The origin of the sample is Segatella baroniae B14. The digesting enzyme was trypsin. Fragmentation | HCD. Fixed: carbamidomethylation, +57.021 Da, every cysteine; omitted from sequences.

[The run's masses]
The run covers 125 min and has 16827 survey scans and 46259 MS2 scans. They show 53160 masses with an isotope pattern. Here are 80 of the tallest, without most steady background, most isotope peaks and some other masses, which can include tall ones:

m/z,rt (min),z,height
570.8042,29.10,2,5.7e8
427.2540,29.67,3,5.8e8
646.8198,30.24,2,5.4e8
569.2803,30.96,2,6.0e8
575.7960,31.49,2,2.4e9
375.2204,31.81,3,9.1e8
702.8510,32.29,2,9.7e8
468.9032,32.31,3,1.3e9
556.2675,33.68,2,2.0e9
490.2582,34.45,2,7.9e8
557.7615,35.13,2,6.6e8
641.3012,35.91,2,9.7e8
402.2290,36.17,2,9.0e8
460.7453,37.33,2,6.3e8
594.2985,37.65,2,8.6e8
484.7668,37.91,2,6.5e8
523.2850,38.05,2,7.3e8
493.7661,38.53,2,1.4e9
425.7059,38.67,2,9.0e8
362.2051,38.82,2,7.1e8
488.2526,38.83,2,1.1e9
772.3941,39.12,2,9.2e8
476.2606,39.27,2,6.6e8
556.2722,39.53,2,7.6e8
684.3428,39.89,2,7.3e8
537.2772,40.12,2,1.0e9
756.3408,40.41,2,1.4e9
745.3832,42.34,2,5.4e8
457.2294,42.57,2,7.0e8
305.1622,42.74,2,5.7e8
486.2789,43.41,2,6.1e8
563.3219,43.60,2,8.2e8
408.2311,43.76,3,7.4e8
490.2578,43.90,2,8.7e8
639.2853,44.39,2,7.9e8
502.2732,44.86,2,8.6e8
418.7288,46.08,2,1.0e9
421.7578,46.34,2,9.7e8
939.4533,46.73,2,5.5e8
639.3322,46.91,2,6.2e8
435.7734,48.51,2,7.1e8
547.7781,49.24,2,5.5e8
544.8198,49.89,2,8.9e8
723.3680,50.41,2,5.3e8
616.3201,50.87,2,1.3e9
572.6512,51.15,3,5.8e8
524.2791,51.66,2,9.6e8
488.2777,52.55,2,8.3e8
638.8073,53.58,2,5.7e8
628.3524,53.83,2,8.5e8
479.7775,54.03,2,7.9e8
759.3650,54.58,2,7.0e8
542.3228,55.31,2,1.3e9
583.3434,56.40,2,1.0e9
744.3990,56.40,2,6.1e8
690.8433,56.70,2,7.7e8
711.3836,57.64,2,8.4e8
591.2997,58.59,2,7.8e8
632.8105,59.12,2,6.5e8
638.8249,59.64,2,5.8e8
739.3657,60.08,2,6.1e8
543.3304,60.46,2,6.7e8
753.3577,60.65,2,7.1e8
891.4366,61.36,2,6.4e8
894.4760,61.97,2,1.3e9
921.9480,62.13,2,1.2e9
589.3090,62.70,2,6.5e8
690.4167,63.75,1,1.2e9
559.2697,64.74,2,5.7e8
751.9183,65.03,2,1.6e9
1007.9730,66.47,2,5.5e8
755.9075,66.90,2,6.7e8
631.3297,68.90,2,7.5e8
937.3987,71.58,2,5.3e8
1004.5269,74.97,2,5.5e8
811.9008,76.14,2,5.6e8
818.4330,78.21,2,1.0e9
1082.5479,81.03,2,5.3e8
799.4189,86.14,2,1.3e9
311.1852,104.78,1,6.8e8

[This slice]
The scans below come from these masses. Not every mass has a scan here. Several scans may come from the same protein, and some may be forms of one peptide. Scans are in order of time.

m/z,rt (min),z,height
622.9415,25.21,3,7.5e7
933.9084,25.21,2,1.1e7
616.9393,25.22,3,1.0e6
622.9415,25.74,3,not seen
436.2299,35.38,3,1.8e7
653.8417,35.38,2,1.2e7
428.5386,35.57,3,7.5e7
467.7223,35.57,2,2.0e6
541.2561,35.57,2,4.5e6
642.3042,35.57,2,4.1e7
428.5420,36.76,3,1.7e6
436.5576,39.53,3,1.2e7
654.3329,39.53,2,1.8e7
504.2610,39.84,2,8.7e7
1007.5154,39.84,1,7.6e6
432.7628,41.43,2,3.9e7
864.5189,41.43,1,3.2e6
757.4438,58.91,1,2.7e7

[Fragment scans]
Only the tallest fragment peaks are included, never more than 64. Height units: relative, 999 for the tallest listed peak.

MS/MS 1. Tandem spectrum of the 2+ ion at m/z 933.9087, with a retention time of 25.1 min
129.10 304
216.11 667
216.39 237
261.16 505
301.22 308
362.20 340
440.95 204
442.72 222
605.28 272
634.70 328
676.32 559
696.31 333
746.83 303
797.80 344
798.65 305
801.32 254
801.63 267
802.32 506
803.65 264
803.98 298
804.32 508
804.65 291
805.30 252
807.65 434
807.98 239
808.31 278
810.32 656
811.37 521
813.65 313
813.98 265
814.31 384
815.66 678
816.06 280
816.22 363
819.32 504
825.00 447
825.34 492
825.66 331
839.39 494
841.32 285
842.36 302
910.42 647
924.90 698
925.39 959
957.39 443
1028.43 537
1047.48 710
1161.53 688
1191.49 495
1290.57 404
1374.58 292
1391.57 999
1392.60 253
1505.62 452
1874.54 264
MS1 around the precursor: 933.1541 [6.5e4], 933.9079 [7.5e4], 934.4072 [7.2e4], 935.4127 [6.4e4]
Candidate: GTSETTENHAYAENTNK
Confidence in the match: 99%
Peak identities: b13 1391.57, precursor-NH3²⁺ 925.39, y9 1047.48, precursor-H2O²⁺ 924.90, y10 1161.53, y8 910.42, y6 676.32, b10 1028.43, y14²⁺ 811.37, b8-H2O 802.32, y2 261.16, b11 1191.49, y7 839.39, b14 1505.62, b9 957.39, y11 1290.57, y3 362.20, y12²⁺ 696.31, y1-H2O 129.10, y13²⁺ 746.83, y12-NH3 1374.58, y5 605.28

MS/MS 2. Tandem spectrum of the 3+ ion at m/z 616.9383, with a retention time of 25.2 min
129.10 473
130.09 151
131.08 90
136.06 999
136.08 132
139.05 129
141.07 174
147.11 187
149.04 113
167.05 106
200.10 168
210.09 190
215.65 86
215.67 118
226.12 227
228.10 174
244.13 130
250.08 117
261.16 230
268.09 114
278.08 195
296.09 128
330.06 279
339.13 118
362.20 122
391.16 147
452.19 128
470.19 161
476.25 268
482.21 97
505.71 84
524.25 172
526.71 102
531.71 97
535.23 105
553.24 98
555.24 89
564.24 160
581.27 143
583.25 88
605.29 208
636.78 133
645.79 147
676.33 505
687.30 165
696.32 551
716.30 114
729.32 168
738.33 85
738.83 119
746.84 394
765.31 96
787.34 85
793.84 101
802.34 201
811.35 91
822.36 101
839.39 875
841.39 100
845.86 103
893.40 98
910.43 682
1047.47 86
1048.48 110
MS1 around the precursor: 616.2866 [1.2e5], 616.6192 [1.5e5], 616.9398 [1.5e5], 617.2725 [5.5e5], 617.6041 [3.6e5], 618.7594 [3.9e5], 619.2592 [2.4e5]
Candidate: GT[Dehydrated]SETTENHAYAENTNK
Confidence in the match: 50%
Runners-up: GTS[Dehydrated]ETTENHAYAENTNK (30%); GTSE[Dehydrated]TTENHAYAENTNK (10%)
These differ only in where the modification sits.
Peak identities under the best match: y7 839.39, y8 910.43, y12²⁺ 696.32, y6 676.33, y1-H2O 129.10, y13²⁺ 746.84, y4 476.25, y2 261.16, y5 605.29, b3-H2O 210.09, y1 147.11, b2 141.07, b3 228.10, y9²⁺ 524.25, a3 200.10, y12-H2O²⁺ 687.30, b9²⁺ 470.19, y1-NH3 130.09, y11²⁺ 645.79, y10²⁺ 581.27, y11-H2O²⁺ 636.78, Imm-Y 136.08, y2-NH3 244.13, int(ENHA) 452.19, y3 362.20, y13-NH3²⁺ 13C 738.83, b4-H2O 339.13, y9 13C 1048.48, y15-H2O²⁺ 845.86, y7-NH3 822.36, y8-NH3 893.40, y14²⁺ 811.35, y2²⁺ 131.08, y9 1047.47, y13-NH3²⁺ 738.33, b10²⁺ 505.71

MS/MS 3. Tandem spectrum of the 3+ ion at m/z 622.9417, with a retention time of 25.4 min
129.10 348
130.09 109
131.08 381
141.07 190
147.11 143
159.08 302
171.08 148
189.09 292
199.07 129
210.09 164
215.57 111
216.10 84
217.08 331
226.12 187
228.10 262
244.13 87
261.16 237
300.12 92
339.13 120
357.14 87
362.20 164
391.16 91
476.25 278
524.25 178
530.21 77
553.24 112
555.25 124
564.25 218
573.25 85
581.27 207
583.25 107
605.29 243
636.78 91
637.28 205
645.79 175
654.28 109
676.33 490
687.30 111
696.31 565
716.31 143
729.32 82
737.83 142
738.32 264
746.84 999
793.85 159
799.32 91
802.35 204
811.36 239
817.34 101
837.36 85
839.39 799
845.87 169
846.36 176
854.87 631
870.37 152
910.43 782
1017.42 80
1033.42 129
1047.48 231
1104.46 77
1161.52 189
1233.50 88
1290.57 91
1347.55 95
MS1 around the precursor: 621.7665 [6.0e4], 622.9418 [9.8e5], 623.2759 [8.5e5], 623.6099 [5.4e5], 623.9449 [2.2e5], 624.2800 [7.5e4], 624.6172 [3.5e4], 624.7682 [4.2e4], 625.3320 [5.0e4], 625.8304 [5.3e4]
The same neutral mass as scan 1, in a different charge state and at about the same time. The peaks in common include scan 1's y7, y8, y9, y10, y11, y12²⁺, y13²⁺ and y14²⁺.
Candidate: GTSETTENHAYAENTNK
Confidence in the match: 99%
Peak identities: y13²⁺ 746.84, y7 839.39, y8 910.43, y15²⁺ 854.87, y12²⁺ 696.31, y6 676.33, y2²⁺ 131.08, y1-H2O 129.10, int(SE) 217.08, b2 159.08, int(TS) 189.09, y4 476.25, y13-NH3²⁺ 738.32, b3-H2O 228.10, y5 605.29, y14²⁺ 811.36, y2 261.16, y9 1047.48, y10²⁺ 581.27, y11-NH3²⁺ 637.28, y14-H2O²⁺ 802.35, b2-H2O 141.07, y10 1161.52, y9²⁺ 524.25, y15-NH3²⁺ 846.36, y11²⁺ 645.79, y15-H2O²⁺ 845.87, y3 362.20, int(TS-H2O) 171.08, y1 147.11, y13-H2O²⁺ 737.83, int(SE-H2O) 199.07, y12-H2O²⁺ 687.30, y1-NH3 130.09, y11 1290.57, y11-H2O²⁺ 636.78, y2-NH3 244.13, b4-H2O 357.14, int(NT) 216.10

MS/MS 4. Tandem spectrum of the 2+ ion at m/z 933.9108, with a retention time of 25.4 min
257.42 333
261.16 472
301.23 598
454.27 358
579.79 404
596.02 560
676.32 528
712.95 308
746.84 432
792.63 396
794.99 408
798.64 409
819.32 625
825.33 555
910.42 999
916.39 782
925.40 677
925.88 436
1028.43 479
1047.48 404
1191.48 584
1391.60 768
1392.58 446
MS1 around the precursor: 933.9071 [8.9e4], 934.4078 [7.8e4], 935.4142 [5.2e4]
The same neutral mass as scan 3, at another charge and at about the same time. The peaks in common include scan 3's y2, y6, y8, y9 and y13²⁺.
Candidate: GTSETTENHAYAENTNK
Confidence in the match: 90%
Peak identities: y8 910.42, precursor-NH3²⁺ 925.40, b11 1191.48, y6 676.32, b10 1028.43, y2 261.16, y13²⁺ 746.84, y9 1047.48

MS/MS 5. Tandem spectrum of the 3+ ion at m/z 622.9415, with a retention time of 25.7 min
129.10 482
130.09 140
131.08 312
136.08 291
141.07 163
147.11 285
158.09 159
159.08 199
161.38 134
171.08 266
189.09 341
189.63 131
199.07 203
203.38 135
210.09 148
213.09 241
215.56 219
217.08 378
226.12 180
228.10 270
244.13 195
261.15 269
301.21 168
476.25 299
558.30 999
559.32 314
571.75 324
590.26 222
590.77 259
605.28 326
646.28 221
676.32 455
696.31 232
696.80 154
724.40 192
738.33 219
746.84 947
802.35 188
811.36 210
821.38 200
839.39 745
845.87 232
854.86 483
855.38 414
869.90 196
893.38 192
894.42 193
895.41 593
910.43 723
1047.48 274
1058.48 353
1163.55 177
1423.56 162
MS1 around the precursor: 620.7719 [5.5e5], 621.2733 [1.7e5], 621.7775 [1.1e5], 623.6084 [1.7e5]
Same neutral mass as scan 1, at another charge. Recurring here: that scan's y5, y6, y7, y8, y9, y12²⁺, y13²⁺ and y14²⁺.
Candidate: GTSETTENHAYAENTNK
Confidence in the match: 99%
Peak identities: y13²⁺ 746.84, y7 839.39, y8 910.43, y15²⁺ 854.86, y1-H2O 129.10, y6 676.32, int(SE) 217.08, int(TS) 189.09, y5 605.28, y2²⁺ 131.08, y4 476.25, Imm-Y 136.08, y1 147.11, y9 1047.48, b3-H2O 228.10, y2 261.15, int(TS-H2O) 171.08, y15-H2O²⁺ 845.87, y12²⁺ 696.31, y13-NH3²⁺ 738.33, y14²⁺ 811.36, int(SE-H2O) 199.07, y7-H2O 821.38, b2 159.08, y2-NH3 244.13, y8-NH3 893.38, y14-H2O²⁺ 802.35, b2-H2O 141.07, y1-NH3 130.09

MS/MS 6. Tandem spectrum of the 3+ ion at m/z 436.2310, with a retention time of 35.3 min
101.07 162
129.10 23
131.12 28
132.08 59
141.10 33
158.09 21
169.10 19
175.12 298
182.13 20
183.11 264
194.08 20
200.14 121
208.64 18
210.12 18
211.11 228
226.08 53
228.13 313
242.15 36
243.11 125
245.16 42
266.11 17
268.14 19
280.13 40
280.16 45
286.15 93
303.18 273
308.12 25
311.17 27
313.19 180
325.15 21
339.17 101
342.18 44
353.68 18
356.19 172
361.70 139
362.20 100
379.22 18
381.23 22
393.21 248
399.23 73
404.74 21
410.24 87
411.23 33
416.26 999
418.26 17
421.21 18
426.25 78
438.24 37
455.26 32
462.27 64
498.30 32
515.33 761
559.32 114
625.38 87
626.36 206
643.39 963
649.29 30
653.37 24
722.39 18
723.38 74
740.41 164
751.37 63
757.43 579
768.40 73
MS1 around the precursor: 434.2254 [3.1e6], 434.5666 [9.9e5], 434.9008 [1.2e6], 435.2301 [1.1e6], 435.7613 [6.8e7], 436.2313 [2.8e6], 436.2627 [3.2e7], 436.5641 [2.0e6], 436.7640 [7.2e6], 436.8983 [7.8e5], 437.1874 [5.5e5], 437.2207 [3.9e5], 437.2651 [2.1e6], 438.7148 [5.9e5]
Candidate: NGKYEGVPSTVR
Confidence in the match: 90%
Peak identities: y1 175.12, y5 559.32, y4 462.27, y5²⁺ 280.16, b6 649.29, b6²⁺ 325.15, y1-NH3 158.09
Further peaks fit a co-eluting peptide: LNQVLQR [z=2] - b2 228.13, y2 303.18, b3 356.19, y3 416.26, b4 455.26, y4 515.33, y5 643.39, y6 757.43

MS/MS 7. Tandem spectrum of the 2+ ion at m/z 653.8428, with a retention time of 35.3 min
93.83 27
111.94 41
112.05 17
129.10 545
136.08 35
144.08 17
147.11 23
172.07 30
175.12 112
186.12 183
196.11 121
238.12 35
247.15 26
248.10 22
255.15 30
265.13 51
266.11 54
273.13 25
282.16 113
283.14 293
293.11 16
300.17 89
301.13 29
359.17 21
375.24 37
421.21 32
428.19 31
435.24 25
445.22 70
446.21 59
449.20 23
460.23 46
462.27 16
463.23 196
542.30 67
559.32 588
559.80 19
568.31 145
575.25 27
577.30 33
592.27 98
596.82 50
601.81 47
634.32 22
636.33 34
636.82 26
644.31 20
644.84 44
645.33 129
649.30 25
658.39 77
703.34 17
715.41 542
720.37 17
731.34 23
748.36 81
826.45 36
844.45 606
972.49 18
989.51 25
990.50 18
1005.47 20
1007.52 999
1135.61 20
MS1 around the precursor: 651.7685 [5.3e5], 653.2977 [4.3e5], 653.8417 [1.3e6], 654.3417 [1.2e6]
Same neutral mass as scan 6, at another charge and at about the same time. Recurring here: scan 6's b6, y1, y4 and y5.
Candidate: NGKYEGVPSTVR
Confidence in the match: 99%
Peak identities: y9 1007.52, y8 844.45, y5 559.32, y7 715.41, b3-NH3 283.14, b4 463.23, int(GK) 186.12, y10²⁺ 568.31, precursor-NH3²⁺ 645.33, b3-H2O 282.16, y1 175.12, b5 592.27, b3 300.17, b7 748.36, y6 658.39, b4-H2O 445.22, y5-NH3 542.30, b4-NH3 446.21, y11²⁺ 596.82, y3 375.24, y8-H2O 826.45, Imm-Y 136.08, int(KYE) 421.21, b2 172.07, b5-NH3 575.25, a4 435.24, y9-H2O 989.51, b6 649.30, b7-NH3 731.34, int(YEGV) 449.20, y10 1135.61, y10-NH3²⁺ 559.80, y9-NH3 990.50, a2 144.08, a7 720.37, int(YE) 293.11, y4 462.27

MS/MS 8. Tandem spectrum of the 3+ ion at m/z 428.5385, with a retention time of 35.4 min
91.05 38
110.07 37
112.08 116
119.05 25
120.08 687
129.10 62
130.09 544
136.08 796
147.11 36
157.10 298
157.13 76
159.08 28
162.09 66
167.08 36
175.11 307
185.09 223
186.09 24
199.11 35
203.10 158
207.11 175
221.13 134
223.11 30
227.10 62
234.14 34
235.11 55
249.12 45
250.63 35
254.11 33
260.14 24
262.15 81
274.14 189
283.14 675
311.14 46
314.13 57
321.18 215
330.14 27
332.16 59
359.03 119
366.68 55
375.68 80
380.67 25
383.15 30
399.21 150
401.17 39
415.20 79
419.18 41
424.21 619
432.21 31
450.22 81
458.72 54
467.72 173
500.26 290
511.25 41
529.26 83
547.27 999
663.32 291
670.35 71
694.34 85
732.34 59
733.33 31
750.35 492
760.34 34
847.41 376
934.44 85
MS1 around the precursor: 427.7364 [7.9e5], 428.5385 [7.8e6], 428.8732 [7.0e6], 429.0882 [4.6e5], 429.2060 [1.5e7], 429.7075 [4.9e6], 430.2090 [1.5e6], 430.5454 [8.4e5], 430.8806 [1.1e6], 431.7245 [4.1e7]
Candidate: TTFSPSYTHSR
Confidence in the match: 99%
Peak identities: Imm-Y 136.08, Imm-F 120.08, y7²⁺ 424.21, y6 750.35, y7 847.41, a2 175.11, y5 663.32, y4 500.26, b2-H2O 185.09, int(FS-CO) 207.11, y8²⁺ 467.72, b2 203.10, y3 399.21, int(TF-CO) 221.13, y8 934.44, y2 262.15, y6²⁺ 375.68, y7-H2O²⁺ 415.20, y6-H2O 732.34, y5²⁺ 332.16, int(FS) 235.11, y6-H2O²⁺ 366.68, y8-H2O²⁺ 458.72, int(TF) 249.12, Imm-H 110.07, y4²⁺ 250.63, y6-NH3 733.33
Further peaks fit a co-eluting peptide: YFPESSK [z=2] - y1 147.11, y2 234.14, b2 311.14, y3 321.18, y4 450.22, y5 547.27, y6 694.34

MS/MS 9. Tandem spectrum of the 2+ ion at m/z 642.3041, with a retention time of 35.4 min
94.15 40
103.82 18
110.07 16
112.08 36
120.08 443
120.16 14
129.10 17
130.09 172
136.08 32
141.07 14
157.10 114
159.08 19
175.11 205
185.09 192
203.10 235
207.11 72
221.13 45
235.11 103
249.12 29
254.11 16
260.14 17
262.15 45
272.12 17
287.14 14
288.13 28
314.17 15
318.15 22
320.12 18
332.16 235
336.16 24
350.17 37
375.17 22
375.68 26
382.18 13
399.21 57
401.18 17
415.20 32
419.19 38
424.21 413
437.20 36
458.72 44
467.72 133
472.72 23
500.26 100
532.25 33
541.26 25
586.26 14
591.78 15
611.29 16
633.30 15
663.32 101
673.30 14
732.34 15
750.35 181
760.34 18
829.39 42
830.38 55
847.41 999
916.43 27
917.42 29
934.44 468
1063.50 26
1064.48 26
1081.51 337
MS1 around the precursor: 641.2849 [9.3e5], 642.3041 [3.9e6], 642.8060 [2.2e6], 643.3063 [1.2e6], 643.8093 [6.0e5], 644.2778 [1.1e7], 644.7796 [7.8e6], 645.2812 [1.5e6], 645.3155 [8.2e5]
The same neutral mass as scan 8, in a different charge state and at about the same time. Recurring here: that scan's y5, y5²⁺, y6, y6²⁺, y7, y7²⁺, y8 and y8²⁺.
Candidate: TTFSPSYTHSR
Confidence in the match: 99%
Peak identities: y7 847.41, y8 934.44, Imm-F 120.08, y7²⁺ 424.21, y9 1081.51, b2 203.10, y5²⁺ 332.16, a2 175.11, b2-H2O 185.09, y6 750.35, y8²⁺ 467.72, int(FS) 235.11, y5 663.32, y4 500.26, int(FS-CO) 207.11, y3 399.21, y7-NH3 830.38, y2 262.15, int(TF-CO) 221.13, y8-H2O²⁺ 458.72, y7-H2O 829.39, b4-H2O 419.19, b3 350.17, b4 437.20, y9-H2O²⁺ 532.25, y7-H2O²⁺ 415.20, Imm-Y 136.08, y8-NH3 917.42, int(TF) 249.12, y8-H2O 916.43, y6²⁺ 375.68, y9-NH3 1064.48, y9-H2O 1063.50, y9²⁺ 541.26, int(TFS) 336.16, int(TFS-H2O) 318.15, int(SPS) 272.12, int(SPS-H2O) 254.11, Imm-H 110.07, y10²⁺ 591.78, precursor-H2O²⁺ 633.30, y6-H2O 732.34, int(PSYTH) 586.26, int(PSYTHS) 673.30, y3-NH3 382.18

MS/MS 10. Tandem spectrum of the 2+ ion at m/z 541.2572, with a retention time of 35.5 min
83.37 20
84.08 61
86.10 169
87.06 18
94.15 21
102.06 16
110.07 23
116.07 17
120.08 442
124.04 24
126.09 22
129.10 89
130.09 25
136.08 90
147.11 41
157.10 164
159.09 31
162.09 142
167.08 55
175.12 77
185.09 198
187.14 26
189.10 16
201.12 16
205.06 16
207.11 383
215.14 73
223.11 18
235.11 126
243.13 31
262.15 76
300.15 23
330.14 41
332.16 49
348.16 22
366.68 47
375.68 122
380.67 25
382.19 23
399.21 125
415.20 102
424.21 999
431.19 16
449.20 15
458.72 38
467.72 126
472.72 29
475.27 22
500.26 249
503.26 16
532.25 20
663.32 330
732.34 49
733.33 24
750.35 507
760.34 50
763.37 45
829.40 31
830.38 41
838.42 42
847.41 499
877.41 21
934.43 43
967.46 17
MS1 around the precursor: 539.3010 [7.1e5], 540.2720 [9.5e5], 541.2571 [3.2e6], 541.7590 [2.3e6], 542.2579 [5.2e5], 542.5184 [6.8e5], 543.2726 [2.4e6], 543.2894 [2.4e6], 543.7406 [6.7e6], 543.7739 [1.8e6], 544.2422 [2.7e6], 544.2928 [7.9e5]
Against scan 9, this peptide measures about 202.09 Da lighter. The two peak together, so the shorter may have broken off the longer in the ion source. Shared peaks include scan 9's y4, y5, y6, y6²⁺, y7, y7²⁺, y8 and y8²⁺. Moved by the same mass: that scan's b4 to 235.11 (b2 here).
Candidate: FSPSYTHSR
Confidence in the match: 99%
Peak identities: y7²⁺ 424.21, y6 750.35, y7 847.41, Imm-F 120.08, a2 207.11, y5 663.32, y4 500.26, int(SP) 185.09, int(SP-CO) 157.10, y8²⁺ 467.72, b2 235.11, y3 399.21, y6²⁺ 375.68, y7-H2O²⁺ 415.20, Imm-Y 136.08, y1 175.12, y2 262.15, int(SP-H2O) 167.08, b3 332.16, y6-H2O 732.34, y6-H2O²⁺ 366.68, y8 934.43, y7-NH3 830.38, int(PSY-H2O) 330.14, y8-H2O²⁺ 458.72, y7-H2O 829.40, y6-NH3 733.33, y3-NH3 382.19, Imm-H 110.07, int(PSY) 348.16, precursor-H2O²⁺ 532.25, int(PSYT) 449.20

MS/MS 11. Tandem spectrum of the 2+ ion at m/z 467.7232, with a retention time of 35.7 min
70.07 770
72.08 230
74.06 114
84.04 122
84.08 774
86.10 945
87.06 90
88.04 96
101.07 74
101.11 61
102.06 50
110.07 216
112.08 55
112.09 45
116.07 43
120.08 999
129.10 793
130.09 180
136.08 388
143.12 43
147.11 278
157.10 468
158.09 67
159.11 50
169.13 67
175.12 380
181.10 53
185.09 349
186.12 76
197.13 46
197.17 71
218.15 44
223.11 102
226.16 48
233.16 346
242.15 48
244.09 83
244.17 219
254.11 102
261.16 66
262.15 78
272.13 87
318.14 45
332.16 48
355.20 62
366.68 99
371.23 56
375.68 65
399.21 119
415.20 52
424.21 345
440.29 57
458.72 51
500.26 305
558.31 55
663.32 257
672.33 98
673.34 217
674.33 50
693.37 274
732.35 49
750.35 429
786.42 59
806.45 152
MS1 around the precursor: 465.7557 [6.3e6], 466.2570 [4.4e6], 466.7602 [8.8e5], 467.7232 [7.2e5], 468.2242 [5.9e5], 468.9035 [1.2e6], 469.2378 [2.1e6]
Against scan 10, this peptide measures about 147.07 Da lighter. The two peak together, so the shorter may have broken off the longer in the ion source. The peaks in common include that scan's y1, y2, y3, y4, y5, y6, y6²⁺ and y7²⁺. Shifted by that mass: that scan's b3 to 185.09 (b2 here).
Candidate: SPSYTHSR
Confidence in the match: 99%
Peak identities: Imm-P 70.07, a2 157.10, y6 750.35, Imm-Y 136.08, y1 175.12, b2 185.09, y7²⁺ 424.21, y4 500.26, y5 663.32, Imm-H 110.07, y3 399.21, Imm-T 74.06, b3-H2O 254.11, y6-H2O²⁺ 366.68, b3 272.13, y2 262.15, y1-NH3 158.09, y6²⁺ 375.68, y7-H2O²⁺ 415.20, precursor-H2O²⁺ 458.72, y6-H2O 732.35, y5²⁺ 332.16, Imm-R-NH3 112.09

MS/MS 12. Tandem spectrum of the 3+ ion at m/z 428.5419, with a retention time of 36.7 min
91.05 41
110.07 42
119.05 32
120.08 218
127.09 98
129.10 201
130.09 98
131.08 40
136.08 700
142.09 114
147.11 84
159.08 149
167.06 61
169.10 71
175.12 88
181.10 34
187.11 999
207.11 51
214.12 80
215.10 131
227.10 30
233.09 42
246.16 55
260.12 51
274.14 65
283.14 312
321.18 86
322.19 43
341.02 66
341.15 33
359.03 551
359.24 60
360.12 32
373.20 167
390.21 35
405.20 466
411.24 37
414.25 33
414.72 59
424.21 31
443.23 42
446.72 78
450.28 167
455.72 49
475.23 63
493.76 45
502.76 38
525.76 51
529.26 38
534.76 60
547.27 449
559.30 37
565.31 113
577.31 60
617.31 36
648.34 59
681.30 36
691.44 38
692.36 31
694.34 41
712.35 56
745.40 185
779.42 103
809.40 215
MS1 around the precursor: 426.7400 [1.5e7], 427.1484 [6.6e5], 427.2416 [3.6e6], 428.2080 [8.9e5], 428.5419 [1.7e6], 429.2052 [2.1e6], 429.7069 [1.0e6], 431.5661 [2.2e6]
Candidate: DVTGTPM[Oxidation]DFRK at M+1
Confidence in the match: 90%
Peak identities: a2 187.11, y6²⁺ 405.20, Imm-F 120.08, y6 809.40, y1-H2O 129.10, y6-CH4SO 745.40, y6-CH4SO²⁺ 373.20, y3 450.28, b2 215.10, y4 565.31, y1-NH3 130.09, y1 147.11, y7-H2O²⁺ 446.72, y8-H2O²⁺ 475.23, y9²⁺ 534.76, y5-CH4SO 648.34, y5 712.35, int(TGT) 260.12, y9-H2O²⁺ 525.76, y7²⁺ 455.72, y9-CH4SO²⁺ 502.76, int(PM[Oxidation]D) 360.12

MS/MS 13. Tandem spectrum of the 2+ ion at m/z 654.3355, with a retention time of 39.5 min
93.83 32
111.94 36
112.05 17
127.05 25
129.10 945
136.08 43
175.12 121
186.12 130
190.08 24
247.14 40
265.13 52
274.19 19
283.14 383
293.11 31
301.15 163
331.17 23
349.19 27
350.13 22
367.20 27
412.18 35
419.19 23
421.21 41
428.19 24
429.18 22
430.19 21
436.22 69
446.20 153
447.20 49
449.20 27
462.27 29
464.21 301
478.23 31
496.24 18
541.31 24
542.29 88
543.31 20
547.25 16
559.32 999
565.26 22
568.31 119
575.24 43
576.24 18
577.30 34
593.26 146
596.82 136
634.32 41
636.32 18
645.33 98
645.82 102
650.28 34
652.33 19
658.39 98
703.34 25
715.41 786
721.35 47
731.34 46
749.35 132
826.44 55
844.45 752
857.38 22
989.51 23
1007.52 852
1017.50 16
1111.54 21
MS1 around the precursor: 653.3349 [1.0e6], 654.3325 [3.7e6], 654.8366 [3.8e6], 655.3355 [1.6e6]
Compared with scan 6, this peptide measures about 0.99 Da heavier. Shared peaks include scan 6's y1, y4 and y5. Shifted by that mass: scan 6's b6 to 650.28.
Candidate: N[Deamidated]GKYEGVPSTVR
Confidence in the match: 99%
Peak identities: y5 559.32, y9 1007.52, y7 715.41, y8 844.45, b3-H2O 283.14, b4 464.21, b3 301.15, b4-H2O 446.20, b5 593.26, y11²⁺ 596.82, b7 749.35, int(GK) 186.12, y1 175.12, y10²⁺ 568.31, precursor-NH3²⁺ 645.82, precursor-H2O²⁺ 645.33, y6 658.39, y5-NH3 542.29, a4 436.22, y8-H2O 826.44, a7 721.35, b7-H2O 731.34, b5-H2O 575.24, Imm-Y 136.08, int(KYE) 421.21, b6 650.28, int(GKYE) 478.23, int(YE) 293.11, y4 462.27, int(GKY) 349.19, int(YEGV) 449.20, y5-H2O 541.31, y9-H2O 989.51, a5 565.26, int(YEG) 350.13, y2 274.19

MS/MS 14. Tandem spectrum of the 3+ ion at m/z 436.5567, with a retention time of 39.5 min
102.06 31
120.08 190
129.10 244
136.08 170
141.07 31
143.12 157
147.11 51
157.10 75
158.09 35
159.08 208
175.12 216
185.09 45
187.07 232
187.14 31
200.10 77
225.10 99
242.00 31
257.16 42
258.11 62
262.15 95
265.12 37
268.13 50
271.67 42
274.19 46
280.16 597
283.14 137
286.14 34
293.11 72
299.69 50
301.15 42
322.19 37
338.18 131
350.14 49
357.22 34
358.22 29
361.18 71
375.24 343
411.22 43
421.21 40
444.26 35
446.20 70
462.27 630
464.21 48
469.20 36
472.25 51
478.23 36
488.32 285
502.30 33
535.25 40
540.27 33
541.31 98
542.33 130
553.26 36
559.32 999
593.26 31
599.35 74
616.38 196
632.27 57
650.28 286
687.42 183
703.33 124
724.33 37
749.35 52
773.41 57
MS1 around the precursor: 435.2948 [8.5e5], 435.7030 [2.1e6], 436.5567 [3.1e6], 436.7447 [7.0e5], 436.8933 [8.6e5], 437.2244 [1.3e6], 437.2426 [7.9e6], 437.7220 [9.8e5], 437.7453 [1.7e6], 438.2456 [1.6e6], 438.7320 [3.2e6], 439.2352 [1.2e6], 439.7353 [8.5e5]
Same neutral mass as scan 13, at another charge and at about the same time. The peaks in common include scan 13's b4, b5, b6, b7, y1, y2, y4 and y5.
Candidate: N[Deamidated]GKYEGVPSTVR
Confidence in the match: 99%
Peak identities: y5 559.32, y4 462.27, y5²⁺ 280.16, y3 375.24, b6 650.28, int(GV-CO) 129.10, int(EG) 187.07, y1 175.12, int(EG-CO) 159.08, Imm-Y 136.08, b3-H2O 283.14, y5-H2O 541.31, int(GV) 157.10, int(YE) 293.11, b4-H2O 446.20, b6-H2O 632.27, b7 749.35, int(EGV-H2O) 268.13, int(YEG) 350.14, b4 464.21, y2 274.19, int(PS) 185.09, y2-NH3 257.16, b3 301.15, int(KYE) 421.21, int(YE-CO) 265.12, int(GKYE) 478.23, y1-NH3 158.09, y4-H2O 444.26, int(EGV) 286.14, b5 593.26, Imm-E 102.06

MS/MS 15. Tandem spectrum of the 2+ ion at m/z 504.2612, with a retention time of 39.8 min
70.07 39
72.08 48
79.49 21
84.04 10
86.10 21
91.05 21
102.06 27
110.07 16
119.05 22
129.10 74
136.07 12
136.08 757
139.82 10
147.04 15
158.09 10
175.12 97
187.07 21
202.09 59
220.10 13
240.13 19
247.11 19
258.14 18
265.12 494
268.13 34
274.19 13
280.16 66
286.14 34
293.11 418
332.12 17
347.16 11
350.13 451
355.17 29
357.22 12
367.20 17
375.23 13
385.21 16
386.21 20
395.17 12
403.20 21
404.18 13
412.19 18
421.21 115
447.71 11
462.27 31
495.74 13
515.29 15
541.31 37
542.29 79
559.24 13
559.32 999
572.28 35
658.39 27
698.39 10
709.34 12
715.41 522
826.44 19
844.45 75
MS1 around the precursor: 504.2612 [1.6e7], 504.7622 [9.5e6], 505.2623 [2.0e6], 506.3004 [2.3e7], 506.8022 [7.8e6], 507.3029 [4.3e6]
Relative to scan 7, this peptide measures about 299.16 Da lighter. Shared peaks include scan 7's y1, y3, y4, y5, y6, y7 and y8. Shifted by that mass: that scan's b5 to 293.11 (b2 here), b6 to 350.13 (b3 here).
Candidate: YEGVPSTVR
Confidence in the match: 99%
Peak identities: y5 559.32, Imm-Y 136.08, y7 715.41, a2 265.12, b3 350.13, b2 293.11, y1 175.12, y5-NH3 542.29, y8 844.45, y5²⁺ 280.16, Imm-V 72.08, Imm-P 70.07, y5-H2O 541.31, int(EGV-H2O) 268.13, int(EGV) 286.14, y4 462.27, y6 658.39, Imm-E 102.06, int(EG) 187.07, y8-H2O 826.44, b3-H2O 332.12, int(VPST) 385.21, y3 375.23, y2 274.19, precursor-NH3²⁺ 495.74, y1-NH3 158.09, Imm-E-H2O 84.04

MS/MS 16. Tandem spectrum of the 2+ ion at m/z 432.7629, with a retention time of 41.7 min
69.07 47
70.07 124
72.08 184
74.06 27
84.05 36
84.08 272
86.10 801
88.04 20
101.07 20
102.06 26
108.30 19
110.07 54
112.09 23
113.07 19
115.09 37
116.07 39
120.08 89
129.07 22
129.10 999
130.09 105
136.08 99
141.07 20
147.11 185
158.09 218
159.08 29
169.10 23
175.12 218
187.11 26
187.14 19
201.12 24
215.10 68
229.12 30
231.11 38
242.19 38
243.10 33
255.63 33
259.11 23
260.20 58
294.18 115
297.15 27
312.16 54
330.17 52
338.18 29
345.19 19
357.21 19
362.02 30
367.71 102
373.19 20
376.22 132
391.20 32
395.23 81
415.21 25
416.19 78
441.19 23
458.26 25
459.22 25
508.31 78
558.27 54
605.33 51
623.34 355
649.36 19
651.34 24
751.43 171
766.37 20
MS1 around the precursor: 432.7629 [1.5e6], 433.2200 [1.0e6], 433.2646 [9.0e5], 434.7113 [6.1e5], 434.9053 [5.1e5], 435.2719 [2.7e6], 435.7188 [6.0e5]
Candidate: IKDLTFK
Confidence in the match: 99%
Peak identities: y1-H2O 129.10, Imm-L/I 86.10, y5 623.34, Imm-K-NH3 84.08, y1 147.11, y6 751.43, y6²⁺ 376.22, y2 294.18, y1-NH3 130.09, y6-NH3²⁺ 367.71, Imm-F 120.08, y3 395.23, y4 508.31, int(DLT-H2O) 312.16, int(DLT) 330.17, y5-H2O 605.33, b2 242.19, int(DL) 229.12, Imm-T 74.06, int(KDLT) 458.26, int(DL-CO) 201.12, Imm-D 88.04, b3 357.21

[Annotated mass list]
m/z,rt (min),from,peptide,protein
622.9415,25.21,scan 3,GTSETTENHAYAENTNK,Outer membrane protein (D8DT53)
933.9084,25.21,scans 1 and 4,GTSETTENHAYAENTNK,Outer membrane protein (D8DT53)
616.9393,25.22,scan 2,GT[Dehydrated]SETTENHAYAENTNK (site uncertain),Outer membrane protein (D8DT53)
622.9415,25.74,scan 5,GTSETTENHAYAENTNK,Outer membrane protein (D8DT53)
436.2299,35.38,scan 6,NGKYEGVPSTVR,Outer membrane protein (D8DT53)
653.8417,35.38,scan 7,NGKYEGVPSTVR,Outer membrane protein (D8DT53)
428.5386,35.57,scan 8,TTFSPSYTHSR,Outer membrane protein (D8DT53)
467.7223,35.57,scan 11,SPSYTHSR,Outer membrane protein (D8DT53)
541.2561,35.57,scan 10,FSPSYTHSR,Outer membrane protein (D8DT53)
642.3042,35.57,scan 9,TTFSPSYTHSR,Outer membrane protein (D8DT53)
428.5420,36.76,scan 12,DVTGTPM[Oxidation]DFRK at M+1,Aldose 1-epimerase (D8DYQ8)
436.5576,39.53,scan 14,N[Deamidated]GKYEGVPSTVR,Outer membrane protein (D8DT53)
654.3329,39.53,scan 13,N[Deamidated]GKYEGVPSTVR,Outer membrane protein (D8DT53)
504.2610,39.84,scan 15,YEGVPSTVR,Outer membrane protein (D8DT53)
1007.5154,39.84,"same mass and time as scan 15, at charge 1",YEGVPSTVR,Outer membrane protein (D8DT53)
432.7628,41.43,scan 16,IKDLTFK,Outer membrane protein (D8DT53)
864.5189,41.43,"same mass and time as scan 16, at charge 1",IKDLTFK,Outer membrane protein (D8DT53)
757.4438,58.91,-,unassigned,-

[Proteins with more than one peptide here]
- Scans 1, 2, 3, 4, 5, 6, 7, 8, 9, 10, 11, 13, 14, 15 and 16: 7 peptides of Outer membrane protein (PBR_0732, D8DT53, Segatella baroniae). These scans cover residues 478-524 of its 1106 residues.